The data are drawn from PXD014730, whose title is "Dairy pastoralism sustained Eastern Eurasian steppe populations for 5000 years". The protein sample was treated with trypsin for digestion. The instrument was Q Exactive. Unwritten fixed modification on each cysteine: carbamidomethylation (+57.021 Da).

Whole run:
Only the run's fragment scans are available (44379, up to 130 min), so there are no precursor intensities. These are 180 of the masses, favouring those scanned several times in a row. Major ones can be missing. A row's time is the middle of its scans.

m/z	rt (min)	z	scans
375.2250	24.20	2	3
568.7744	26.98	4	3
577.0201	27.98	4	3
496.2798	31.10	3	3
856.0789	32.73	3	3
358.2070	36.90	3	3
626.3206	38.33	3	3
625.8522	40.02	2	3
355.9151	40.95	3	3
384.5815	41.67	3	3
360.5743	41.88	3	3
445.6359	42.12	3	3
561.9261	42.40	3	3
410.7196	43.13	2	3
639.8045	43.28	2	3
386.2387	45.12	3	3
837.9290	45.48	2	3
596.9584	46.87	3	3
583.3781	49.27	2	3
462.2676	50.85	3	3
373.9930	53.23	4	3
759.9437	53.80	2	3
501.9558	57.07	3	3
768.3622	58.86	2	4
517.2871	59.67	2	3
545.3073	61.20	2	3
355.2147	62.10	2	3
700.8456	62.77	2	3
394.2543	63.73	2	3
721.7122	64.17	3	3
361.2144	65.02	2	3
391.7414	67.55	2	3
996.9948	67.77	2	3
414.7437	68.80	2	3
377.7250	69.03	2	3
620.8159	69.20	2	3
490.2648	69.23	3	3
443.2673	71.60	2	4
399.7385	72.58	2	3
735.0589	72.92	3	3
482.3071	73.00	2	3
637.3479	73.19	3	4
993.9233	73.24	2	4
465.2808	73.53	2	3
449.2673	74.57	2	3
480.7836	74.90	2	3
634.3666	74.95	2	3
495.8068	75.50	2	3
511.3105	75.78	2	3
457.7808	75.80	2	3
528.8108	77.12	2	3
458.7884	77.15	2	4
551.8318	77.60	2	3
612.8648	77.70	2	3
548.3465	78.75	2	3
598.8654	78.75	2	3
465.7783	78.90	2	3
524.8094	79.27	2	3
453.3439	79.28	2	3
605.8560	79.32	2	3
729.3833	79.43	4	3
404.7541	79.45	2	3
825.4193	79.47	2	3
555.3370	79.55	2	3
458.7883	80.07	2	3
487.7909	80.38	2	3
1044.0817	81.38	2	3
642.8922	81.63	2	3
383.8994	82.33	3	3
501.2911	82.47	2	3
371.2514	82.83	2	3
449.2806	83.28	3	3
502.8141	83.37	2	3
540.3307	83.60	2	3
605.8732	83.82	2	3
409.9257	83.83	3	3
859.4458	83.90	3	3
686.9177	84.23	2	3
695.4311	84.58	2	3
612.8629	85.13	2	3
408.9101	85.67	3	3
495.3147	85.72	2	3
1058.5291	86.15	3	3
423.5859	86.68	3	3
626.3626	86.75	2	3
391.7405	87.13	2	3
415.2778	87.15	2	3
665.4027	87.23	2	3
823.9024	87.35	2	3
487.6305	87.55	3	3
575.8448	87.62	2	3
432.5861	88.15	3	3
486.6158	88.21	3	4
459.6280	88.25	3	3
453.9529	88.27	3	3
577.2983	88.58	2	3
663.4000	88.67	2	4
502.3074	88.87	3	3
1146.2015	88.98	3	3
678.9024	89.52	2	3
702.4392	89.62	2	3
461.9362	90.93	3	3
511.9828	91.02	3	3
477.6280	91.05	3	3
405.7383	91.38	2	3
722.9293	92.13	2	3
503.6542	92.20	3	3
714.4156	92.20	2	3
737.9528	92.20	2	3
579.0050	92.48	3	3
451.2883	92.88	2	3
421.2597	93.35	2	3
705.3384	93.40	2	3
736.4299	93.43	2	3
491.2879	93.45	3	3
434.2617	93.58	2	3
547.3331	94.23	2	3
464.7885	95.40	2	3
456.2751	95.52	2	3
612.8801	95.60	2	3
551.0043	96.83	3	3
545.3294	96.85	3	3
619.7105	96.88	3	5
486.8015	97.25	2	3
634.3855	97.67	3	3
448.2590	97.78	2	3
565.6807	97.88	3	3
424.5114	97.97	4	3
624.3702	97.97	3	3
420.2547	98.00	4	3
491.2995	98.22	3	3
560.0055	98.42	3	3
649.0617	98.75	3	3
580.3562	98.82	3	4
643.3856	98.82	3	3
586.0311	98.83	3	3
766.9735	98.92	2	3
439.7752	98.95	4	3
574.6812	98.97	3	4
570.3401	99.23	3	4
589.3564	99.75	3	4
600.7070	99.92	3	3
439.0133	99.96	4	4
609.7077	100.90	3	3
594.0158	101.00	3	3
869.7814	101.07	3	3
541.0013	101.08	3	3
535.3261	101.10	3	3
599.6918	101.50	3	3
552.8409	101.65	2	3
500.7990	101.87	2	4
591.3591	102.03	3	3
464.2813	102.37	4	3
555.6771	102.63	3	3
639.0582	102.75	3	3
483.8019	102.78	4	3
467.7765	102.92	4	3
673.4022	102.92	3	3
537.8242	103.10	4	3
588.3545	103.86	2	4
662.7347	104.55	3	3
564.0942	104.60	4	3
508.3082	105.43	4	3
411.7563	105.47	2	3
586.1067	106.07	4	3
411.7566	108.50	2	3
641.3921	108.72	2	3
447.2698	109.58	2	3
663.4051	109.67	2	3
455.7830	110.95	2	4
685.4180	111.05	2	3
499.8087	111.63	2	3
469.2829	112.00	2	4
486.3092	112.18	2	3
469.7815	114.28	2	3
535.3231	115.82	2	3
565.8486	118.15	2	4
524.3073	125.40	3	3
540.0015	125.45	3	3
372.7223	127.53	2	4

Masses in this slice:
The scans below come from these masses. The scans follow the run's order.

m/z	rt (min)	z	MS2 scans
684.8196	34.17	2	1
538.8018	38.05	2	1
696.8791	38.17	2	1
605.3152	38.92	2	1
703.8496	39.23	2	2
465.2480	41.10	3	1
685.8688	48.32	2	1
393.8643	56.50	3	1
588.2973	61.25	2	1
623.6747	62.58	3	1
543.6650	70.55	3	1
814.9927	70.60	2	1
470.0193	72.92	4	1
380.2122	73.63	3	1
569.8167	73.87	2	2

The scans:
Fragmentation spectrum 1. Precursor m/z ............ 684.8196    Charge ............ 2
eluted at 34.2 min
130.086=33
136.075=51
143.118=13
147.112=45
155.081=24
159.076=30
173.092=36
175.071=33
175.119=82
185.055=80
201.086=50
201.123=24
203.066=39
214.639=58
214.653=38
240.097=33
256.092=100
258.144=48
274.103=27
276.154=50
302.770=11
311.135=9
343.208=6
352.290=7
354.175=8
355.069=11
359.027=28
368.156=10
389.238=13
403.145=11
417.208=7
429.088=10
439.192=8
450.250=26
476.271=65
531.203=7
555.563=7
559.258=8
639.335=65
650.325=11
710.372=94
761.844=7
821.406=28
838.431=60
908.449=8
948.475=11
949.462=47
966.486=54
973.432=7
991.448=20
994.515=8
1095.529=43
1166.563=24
Ranking:
1. N[Deamidated]SAEQQAYSIEK (0.98)
Identified fragments:
  130.086 y1-17
  136.075 imm(Y)
  147.112 y1
  159.076 internal-SA
  173.092 internal-AE-28
  175.071 a2
  185.055 b2-18
  201.086 internal-AE
  201.123 internal-SI
  203.066 b2
  256.092 b3-18
  258.144 y2-18
  274.103 b3
  276.154 y2
  389.238 y3
  403.145 b4
  476.271 y4
  531.203 b5
  639.335 y5
  710.372 y6
  821.406 y7-17
  838.431 y7
  948.475 y8-18
  949.462 y8-17
  966.486 y8
  1095.529 y9
  1166.563 y10

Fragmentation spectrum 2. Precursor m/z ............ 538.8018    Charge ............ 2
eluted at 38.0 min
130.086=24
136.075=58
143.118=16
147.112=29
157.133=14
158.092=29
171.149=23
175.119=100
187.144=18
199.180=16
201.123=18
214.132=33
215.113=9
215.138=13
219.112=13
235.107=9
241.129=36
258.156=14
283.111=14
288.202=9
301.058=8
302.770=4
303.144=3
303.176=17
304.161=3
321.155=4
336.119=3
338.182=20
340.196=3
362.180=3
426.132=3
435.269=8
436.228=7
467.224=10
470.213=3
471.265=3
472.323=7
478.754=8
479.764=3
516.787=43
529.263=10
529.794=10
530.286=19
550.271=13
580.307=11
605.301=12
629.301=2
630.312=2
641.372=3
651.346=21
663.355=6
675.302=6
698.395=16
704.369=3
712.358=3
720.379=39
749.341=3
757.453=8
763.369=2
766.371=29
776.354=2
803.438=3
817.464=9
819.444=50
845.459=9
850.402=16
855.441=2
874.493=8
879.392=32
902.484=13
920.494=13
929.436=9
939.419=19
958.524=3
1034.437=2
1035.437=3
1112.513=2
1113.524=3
Ranking:
1. TRVGINGFGR (0.99)
Identified fragments:
  158.092 y1-17
  175.119 y1
  215.113 y2-17
  241.129 b2-17
  258.156 b2
  340.196 b3-17
  362.180 y3-17
  436.228 y4
  479.764 y9-17(2+)
  529.794 parent-18(2+)
  530.286 parent-17(2+)
  550.271 y5
  641.372 b6
  663.355 y6
  698.395 b7
  720.379 y7
  817.464 a8
  819.444 y8
  845.459 b8
  874.493 a9
  902.484 b9
  958.524 y9-17

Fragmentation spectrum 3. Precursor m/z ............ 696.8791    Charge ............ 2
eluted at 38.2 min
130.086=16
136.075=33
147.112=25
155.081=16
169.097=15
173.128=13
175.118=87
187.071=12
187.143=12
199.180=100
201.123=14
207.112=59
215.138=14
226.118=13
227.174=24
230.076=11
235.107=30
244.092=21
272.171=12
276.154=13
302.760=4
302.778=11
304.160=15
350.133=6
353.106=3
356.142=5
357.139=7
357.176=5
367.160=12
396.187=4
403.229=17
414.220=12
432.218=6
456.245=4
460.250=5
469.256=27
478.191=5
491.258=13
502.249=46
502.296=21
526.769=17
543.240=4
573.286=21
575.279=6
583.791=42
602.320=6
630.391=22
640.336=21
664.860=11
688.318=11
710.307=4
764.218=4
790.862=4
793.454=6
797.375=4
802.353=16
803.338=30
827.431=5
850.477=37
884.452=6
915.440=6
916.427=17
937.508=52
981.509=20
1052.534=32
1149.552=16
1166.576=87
Ranking:
1. LINDSGYKVVER (0.99)
Identified fragments:
  136.075 imm(Y)
  175.118 y1
  199.180 a2
  227.174 b2
  230.076 internal-ND
  304.160 y2
  403.229 y3
  456.245 b4
  460.250 y8-18(2+)
  469.256 y8(2+)
  502.296 y4
  526.769 y9(2+)
  575.279 y10-17(2+)
  583.791 y10(2+)
  630.391 y5
  640.336 y11(2+)
  793.454 y6
  850.477 y7
  937.508 y8
  1052.534 y9
  1149.552 y10-17
  1166.576 y10

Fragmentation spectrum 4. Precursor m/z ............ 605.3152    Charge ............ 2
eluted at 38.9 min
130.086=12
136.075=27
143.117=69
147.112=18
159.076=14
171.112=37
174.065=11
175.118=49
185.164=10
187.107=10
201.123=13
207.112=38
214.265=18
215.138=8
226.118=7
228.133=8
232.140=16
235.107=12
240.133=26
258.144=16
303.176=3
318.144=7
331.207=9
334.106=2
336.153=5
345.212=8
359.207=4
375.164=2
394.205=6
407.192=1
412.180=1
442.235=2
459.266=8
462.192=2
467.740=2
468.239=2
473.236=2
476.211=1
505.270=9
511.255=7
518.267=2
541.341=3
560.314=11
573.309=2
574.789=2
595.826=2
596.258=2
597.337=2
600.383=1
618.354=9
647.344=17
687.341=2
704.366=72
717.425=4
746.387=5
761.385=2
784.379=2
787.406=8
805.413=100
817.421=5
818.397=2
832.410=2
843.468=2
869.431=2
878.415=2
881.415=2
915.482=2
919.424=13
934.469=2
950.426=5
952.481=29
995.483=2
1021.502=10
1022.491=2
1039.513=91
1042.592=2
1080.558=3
Ranking:
1. AVSFTGSTQVGR (0.99)
Identified fragments:
  143.117 a2
  159.076 internal-TG
  171.112 b2
  175.118 y1
  187.107 internal-VS
  207.112 internal-SF-28
  228.133 internal-QV
  232.140 y2
  235.107 internal-SF
  240.133 b3-18
  258.144 b3
  318.144 internal-SFT-18
  331.207 y3
  336.153 internal-SFT
  394.205 y8-18(2+)
  442.235 y4-17
  459.266 y4
  467.740 y9-18(2+)
  468.239 y9-18(2+) M+1
  511.255 y10-18(2+)
  560.314 y5
  647.344 y6
  687.341 y7-17
  704.366 y7
  787.406 y8-18
  805.413 y8
  934.469 y9-18
  952.481 y9
  1021.502 y10-18
  1022.491 y10-17
  1039.513 y10

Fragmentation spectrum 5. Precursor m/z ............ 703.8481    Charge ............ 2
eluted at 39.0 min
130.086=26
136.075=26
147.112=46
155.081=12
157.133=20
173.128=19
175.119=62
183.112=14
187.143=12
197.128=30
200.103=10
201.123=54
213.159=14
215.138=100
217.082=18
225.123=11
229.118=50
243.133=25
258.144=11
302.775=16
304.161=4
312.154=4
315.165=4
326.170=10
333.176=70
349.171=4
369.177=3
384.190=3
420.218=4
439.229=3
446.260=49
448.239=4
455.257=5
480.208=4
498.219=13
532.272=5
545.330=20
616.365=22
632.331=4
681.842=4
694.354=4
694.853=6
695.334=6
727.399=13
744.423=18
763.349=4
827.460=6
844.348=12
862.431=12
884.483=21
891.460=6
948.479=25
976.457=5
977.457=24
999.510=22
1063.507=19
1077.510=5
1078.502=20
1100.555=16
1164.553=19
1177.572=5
Ranking:
1. ELTDGM[Oxidation]QAVIGEK (0.99)
Identified fragments:
  130.086 y1-17
  147.112 y1
  200.103 internal-QA
  213.159 internal-VI
  215.138 a2
  217.082 internal-TD
  225.123 b2-18
  243.133 b2
  258.144 y2-18
  315.165 y3-18
  326.170 b3-18
  333.176 y3
  446.260 y4
  498.219 b5-18
  545.330 y5
  616.365 y6
  695.334 parent-17(2+)
  727.399 y7-17
  744.423 y7
  827.460 y8-64
  844.348 b8-18
  884.483 y9-64
  891.460 y8
  948.479 y9
  999.510 y10-64
  1063.507 y10
  1100.555 y11-64
  1164.553 y11

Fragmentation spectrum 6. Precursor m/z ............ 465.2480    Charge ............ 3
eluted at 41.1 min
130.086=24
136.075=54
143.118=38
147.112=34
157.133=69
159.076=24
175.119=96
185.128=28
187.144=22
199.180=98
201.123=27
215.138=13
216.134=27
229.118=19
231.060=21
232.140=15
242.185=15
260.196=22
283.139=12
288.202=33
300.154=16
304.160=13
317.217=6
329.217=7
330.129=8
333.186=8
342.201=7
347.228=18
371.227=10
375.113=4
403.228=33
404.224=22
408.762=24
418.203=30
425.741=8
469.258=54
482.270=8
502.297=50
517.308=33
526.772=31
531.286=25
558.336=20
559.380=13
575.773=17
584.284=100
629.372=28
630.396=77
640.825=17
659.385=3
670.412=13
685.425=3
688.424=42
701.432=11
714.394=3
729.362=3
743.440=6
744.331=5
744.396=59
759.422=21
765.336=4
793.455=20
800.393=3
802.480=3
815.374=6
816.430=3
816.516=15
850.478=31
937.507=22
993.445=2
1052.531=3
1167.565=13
Relative to scan 3, the neutral mass is about 0.98 Da heavier. Shared peaks include scan 3's y4, y5, y6, y7, y8, y8(2+), y9 and y9(2+). Shifted by that mass, divided by the ion's charge: that scan's y10 to 1167.565, y10(2+) to 584.284, y11(2+) to 640.825.
Ranking:
1. LIN[Deamidated]DSGYKVVER (0.99)
Identified fragments:
  136.075 imm(Y)
  175.119 y1
  199.180 a2
  201.123 internal-IN[Deamidated]-28
  229.118 internal-IN[Deamidated]
  231.060 internal-N[Deamidated]D
  304.160 y2
  342.201 b3
  375.113 internal-N[Deamidated]DSG
  403.228 y3
  425.741 y7(2+)
  469.258 y8(2+)
  502.297 y4
  526.772 y9(2+)
  575.773 y10-17(2+)
  584.284 y10(2+)
  630.396 y5
  640.825 y11(2+)
  793.455 y6
  850.478 y7
  937.507 y8
  1052.531 y9
  1167.565 y10

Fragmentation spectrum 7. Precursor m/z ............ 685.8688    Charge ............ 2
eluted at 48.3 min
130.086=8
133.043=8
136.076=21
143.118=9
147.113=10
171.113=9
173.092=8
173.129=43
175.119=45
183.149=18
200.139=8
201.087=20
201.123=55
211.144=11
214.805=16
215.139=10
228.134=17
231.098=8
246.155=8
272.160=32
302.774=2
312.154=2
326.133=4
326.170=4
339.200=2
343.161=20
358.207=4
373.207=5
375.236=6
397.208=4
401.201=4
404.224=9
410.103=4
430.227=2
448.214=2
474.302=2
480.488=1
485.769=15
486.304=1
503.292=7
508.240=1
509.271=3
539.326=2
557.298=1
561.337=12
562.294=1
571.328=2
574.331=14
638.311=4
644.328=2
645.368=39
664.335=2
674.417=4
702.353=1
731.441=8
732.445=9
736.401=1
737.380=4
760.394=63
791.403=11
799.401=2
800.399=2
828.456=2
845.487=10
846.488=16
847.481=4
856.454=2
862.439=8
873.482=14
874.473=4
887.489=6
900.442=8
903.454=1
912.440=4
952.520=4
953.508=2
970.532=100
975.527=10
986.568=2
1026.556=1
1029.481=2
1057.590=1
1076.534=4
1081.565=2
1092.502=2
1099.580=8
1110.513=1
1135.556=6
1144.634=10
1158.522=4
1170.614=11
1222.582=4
Ranking:
1. SLAEPLDAAVGATR (0.99)
Identified fragments:
  143.118 internal-AV-28
  171.113 internal-AV
  173.092 internal-AT
  173.129 a2
  175.119 y1
  183.149 internal-PL-28
  201.087 internal-AE
  201.123 b2
  211.144 internal-PL
  228.134 internal-AVG
  272.160 b3
  326.170 internal-PLD
  373.207 a4
  397.208 internal-PLDA
  401.201 b4
  404.224 y4
  485.769 y10(2+)
  503.292 y5
  557.298 y6-17
  574.331 y6
  645.368 y7
  760.394 y8
  856.454 y9-17
  873.482 y9
  952.520 y10-18
  953.508 y10-17
  970.532 y10
  1081.565 y11-18
  1099.580 y11
  1170.614 y12

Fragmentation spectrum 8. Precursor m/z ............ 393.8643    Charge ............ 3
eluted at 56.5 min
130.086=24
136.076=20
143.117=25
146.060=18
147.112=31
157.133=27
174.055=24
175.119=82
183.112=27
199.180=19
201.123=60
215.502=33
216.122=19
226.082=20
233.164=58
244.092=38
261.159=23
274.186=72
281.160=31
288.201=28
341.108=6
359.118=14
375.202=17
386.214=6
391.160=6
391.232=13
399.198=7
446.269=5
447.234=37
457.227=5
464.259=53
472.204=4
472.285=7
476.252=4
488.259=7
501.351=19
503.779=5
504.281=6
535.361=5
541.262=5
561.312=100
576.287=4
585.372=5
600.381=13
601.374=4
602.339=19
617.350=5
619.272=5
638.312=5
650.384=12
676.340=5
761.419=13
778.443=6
Ranking:
1. FLNEDPW[Trp->Kynurenin]VR (0.90)
Identified fragments:
  175.119 y1
  226.082 internal-NE-18
  233.164 a2
  244.092 internal-NE
  261.159 b2
  274.186 y2
  281.160 y4(2+)
  341.108 internal-NED-18
  359.118 internal-NED
  375.202 b3
  447.234 y3-17
  464.259 y3
  472.204 internal-LNED
  561.312 y4
  619.272 b5
  676.340 y5

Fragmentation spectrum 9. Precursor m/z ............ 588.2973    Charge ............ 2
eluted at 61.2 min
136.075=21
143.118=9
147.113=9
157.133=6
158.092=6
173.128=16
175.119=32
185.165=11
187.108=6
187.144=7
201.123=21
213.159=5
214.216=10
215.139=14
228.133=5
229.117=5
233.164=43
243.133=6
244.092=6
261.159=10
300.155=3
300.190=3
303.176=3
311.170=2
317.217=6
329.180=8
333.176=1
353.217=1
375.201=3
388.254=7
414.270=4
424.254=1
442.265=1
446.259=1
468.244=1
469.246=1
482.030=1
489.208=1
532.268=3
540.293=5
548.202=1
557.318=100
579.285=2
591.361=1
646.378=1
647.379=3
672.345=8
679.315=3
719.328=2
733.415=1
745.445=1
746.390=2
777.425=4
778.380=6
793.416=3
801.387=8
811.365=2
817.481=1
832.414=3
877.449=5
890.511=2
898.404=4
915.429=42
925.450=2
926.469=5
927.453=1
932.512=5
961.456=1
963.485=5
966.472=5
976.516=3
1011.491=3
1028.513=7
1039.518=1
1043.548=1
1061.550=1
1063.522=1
Against scan 8, the neutral mass is about 3.99 Da lighter. Shared peaks include scan 8's b2, b3 and y1. Shifted by that mass: scan 8's y4 to 557.318, y5 to 672.345.
Ranking:
1. FLNEDPWVR (0.99)
Identified fragments:
  158.092 y1-17
  175.119 y1
  228.133 internal-LN
  233.164 a2
  244.092 internal-NE
  261.159 b2
  375.201 b3
  540.293 y4-17
  557.318 y4
  579.285 parent-18(2+)
  672.345 y5
  801.387 y6
  898.404 y7-17
  915.429 y7
  1011.491 y8-17
  1028.513 y8

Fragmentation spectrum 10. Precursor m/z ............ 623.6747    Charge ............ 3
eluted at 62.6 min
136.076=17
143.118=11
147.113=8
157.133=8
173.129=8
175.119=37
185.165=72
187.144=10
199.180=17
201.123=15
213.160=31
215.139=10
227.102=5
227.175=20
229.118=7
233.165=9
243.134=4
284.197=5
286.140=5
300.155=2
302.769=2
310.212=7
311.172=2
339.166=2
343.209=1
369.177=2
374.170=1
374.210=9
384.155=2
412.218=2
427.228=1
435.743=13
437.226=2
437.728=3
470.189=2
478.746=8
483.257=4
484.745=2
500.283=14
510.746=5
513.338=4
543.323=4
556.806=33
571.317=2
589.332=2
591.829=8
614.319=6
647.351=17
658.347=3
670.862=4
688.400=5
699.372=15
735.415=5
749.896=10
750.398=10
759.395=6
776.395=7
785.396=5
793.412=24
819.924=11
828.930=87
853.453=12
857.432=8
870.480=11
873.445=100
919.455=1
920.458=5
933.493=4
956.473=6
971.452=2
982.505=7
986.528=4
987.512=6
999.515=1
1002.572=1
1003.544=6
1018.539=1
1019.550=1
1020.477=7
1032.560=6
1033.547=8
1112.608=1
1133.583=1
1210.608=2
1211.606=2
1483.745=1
Ranking:
1. VIASTGLDLEPEELARR (0.99)
Identified fragments:
  175.119 y1
  185.165 a2
  201.123 internal-LD-28
  213.160 b2
  215.139 internal-LE-28
  227.102 internal-EP
  229.118 internal-LD
  243.134 internal-LE
  284.197 b3
  286.140 internal-GLD
  427.228 y7-17(2+)
  435.743 y7(2+)
  556.806 y9(2+)
  614.319 y10(2+)
  670.862 y11(2+)
  699.372 y12(2+)
  749.896 y13(2+)
  750.398 y13(2+) M+1
  793.412 y14(2+)
  819.924 y15-18(2+)
  828.930 y15(2+)
  853.453 y7-17
  999.515 y8
  1112.608 y9
  1210.608 y10-17
  1211.606 y10-17 M+1

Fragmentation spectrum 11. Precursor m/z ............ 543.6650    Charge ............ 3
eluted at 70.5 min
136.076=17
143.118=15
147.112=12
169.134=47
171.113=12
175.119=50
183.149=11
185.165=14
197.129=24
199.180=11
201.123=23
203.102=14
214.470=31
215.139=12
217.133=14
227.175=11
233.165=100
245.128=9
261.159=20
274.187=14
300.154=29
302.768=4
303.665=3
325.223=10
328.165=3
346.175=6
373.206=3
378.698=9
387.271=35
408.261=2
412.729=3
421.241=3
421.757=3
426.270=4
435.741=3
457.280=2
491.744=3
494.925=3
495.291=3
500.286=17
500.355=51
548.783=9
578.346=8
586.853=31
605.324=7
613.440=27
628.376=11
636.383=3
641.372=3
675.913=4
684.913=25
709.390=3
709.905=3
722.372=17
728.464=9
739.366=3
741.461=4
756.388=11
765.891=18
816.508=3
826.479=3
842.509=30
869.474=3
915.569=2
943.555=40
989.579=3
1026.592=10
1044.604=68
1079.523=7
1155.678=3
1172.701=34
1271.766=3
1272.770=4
Ranking:
1. FLPVKTTNDLLLVR (0.99)
Identified fragments:
  169.134 internal-PV-28
  175.119 y1
  197.129 internal-PV
  199.180 internal-LL-28
  203.102 internal-TT
  227.175 internal-LL
  233.165 a2
  261.159 b2
  274.187 y2
  325.223 internal-PVK
  387.271 y3
  421.757 y7(2+)
  426.270 internal-PVKT
  457.280 b4
  500.355 y4
  586.853 y10(2+)
  613.440 y5
  636.383 y11(2+)
  675.913 y12-18(2+)
  684.913 y12(2+)
  728.464 y6
  741.461 y13(2+)
  842.509 y7
  943.555 y8
  1026.592 y9-18
  1044.604 y9
  1155.678 y10-17
  1172.701 y10
  1271.766 y11
  1272.770 y11 M+1

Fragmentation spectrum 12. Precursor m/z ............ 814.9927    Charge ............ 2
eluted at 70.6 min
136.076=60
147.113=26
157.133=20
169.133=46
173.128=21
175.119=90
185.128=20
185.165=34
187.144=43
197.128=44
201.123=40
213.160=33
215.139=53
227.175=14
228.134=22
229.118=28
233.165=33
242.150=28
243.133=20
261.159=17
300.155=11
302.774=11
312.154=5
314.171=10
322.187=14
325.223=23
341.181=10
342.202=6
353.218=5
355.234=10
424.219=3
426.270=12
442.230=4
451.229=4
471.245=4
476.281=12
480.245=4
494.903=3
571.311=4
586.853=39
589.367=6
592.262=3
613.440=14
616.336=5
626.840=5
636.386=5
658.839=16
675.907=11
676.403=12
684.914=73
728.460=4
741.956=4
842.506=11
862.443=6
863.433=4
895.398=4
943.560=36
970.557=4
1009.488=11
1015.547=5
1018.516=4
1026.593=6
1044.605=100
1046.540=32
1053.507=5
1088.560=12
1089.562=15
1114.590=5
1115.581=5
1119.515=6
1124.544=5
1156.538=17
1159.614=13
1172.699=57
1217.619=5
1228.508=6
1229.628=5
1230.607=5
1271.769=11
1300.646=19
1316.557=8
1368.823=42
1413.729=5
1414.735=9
The same neutral mass as scan 11, in a different charge state and at about the same time. Shared peaks include scan 11's y7, y8, y9, y10, y10(2+), y11, y11(2+) and y12(2+).
Ranking:
1. FLPVKTTNDLLLVR (0.99)
Identified fragments:
  175.119 y1
  233.165 a2
  261.159 b2
  325.223 internal-PVK
  342.202 internal-DLL
  426.270 internal-PVKT
  586.853 y10(2+)
  613.440 y5
  636.386 y11(2+)
  675.907 y12-18(2+)
  676.403 y12-17(2+)
  684.914 y12(2+)
  728.460 y6
  842.506 y7
  943.560 y8
  1026.593 y9-18
  1044.605 y9
  1172.699 y10
  1271.769 y11
  1368.823 y12

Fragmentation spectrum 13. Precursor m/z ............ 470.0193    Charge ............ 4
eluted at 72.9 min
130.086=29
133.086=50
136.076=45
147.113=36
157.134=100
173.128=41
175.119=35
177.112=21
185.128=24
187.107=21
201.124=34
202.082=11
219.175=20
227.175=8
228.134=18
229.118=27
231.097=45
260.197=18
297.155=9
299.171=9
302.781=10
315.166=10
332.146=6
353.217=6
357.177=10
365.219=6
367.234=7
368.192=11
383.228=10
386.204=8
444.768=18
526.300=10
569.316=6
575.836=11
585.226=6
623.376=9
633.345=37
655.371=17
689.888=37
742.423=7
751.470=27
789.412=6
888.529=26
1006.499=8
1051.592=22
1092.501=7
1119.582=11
Ranking:
1. ALNSIIDVYHKYSLIK (0.99)
Identified fragments:
  130.086 y1-17
  136.076 imm(Y)
  147.113 y1
  157.134 a2
  173.128 internal-SI-28
  185.128 b2
  201.124 internal-SI
  202.082 internal-NS
  227.175 internal-II
  228.134 internal-LN
  229.118 internal-ID
  260.197 y2
  297.155 internal-LNS-18
  299.171 b3
  315.166 internal-LNS
  367.234 y6-18(2+)
  368.192 b4-18
  386.204 b4
  444.768 y7(2+)
  526.300 y8(2+)
  575.836 y9(2+)
  623.376 y5
  633.345 y10(2+)
  689.888 y11(2+)
  751.470 y6
  888.529 y7
  1051.592 y8

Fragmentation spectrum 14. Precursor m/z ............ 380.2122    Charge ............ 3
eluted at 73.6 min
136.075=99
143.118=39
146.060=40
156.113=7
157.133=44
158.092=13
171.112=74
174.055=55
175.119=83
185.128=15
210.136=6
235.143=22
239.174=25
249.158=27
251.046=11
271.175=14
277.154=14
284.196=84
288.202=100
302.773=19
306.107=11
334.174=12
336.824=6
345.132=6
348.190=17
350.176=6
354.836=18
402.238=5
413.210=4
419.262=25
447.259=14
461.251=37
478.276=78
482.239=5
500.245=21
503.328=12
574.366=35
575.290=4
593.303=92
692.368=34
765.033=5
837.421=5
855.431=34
Ranking:
1. VALYVDW[Trp->Kynurenin]IR (0.90)
Identified fragments:
  136.075 imm(Y)
  143.118 a2
  157.133 internal-AL-28
  158.092 y1-17
  171.112 b2
  175.119 y1
  185.128 internal-AL
  249.158 internal-LY-28
  271.175 y2-17
  277.154 internal-LY
  284.196 b3
  288.202 y2
  306.107 internal-DW[Trp->Kynurenin]
  348.190 internal-ALY
  419.262 a4
  447.259 b4
  461.251 y3-17
  478.276 y3
  575.290 y4-18
  593.303 y4
  692.368 y5
  837.421 y6-18
  855.431 y6

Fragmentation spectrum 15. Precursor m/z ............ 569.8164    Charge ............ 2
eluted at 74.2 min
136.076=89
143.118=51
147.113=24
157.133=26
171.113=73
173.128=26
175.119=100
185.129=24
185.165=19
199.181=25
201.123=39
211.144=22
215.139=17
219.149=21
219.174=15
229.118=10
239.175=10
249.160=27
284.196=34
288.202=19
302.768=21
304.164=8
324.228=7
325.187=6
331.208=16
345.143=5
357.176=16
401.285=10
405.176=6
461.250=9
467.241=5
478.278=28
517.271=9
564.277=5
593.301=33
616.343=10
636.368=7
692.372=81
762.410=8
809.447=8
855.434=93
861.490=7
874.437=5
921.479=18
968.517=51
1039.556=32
Same neutral mass as scan 14, at another charge. Recurring here: scan 14's b2, b3, y1, y2, y3, y4, y5 and y6.
Ranking:
1. VALYVDW[Trp->Kynurenin]IR (0.90)
Identified fragments:
  136.076 imm(Y)
  143.118 a2
  157.133 internal-AL-28
  171.113 b2
  175.119 y1
  185.129 internal-AL
  284.196 b3
  288.202 y2
  304.164 internal-W[Trp->Kynurenin]I
  405.176 internal-VDW[Trp->Kynurenin]
  461.250 y3-17
  478.278 y3
  593.301 y4
  692.372 y5
  855.434 y6
  968.517 y7
  1039.556 y8

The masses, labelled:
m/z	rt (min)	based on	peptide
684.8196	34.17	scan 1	N[Deamidated]SAEQQAYSIEK
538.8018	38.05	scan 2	TRVGINGFGR
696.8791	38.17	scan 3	LINDSGYKVVER
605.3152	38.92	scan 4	AVSFTGSTQVGR
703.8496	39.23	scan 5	ELTDGM[Oxidation]QAVIGEK
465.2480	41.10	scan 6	LIN[Deamidated]DSGYKVVER
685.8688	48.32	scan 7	SLAEPLDAAVGATR
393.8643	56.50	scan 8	FLNEDPW[Trp->Kynurenin]VR
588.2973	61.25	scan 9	FLNEDPWVR
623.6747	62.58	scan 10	VIASTGLDLEPEELARR
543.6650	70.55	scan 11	FLPVKTTNDLLLVR
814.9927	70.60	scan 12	FLPVKTTNDLLLVR
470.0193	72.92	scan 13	ALNSIIDVYHKYSLIK
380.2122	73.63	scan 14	VALYVDW[Trp->Kynurenin]IR
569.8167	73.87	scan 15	VALYVDW[Trp->Kynurenin]IR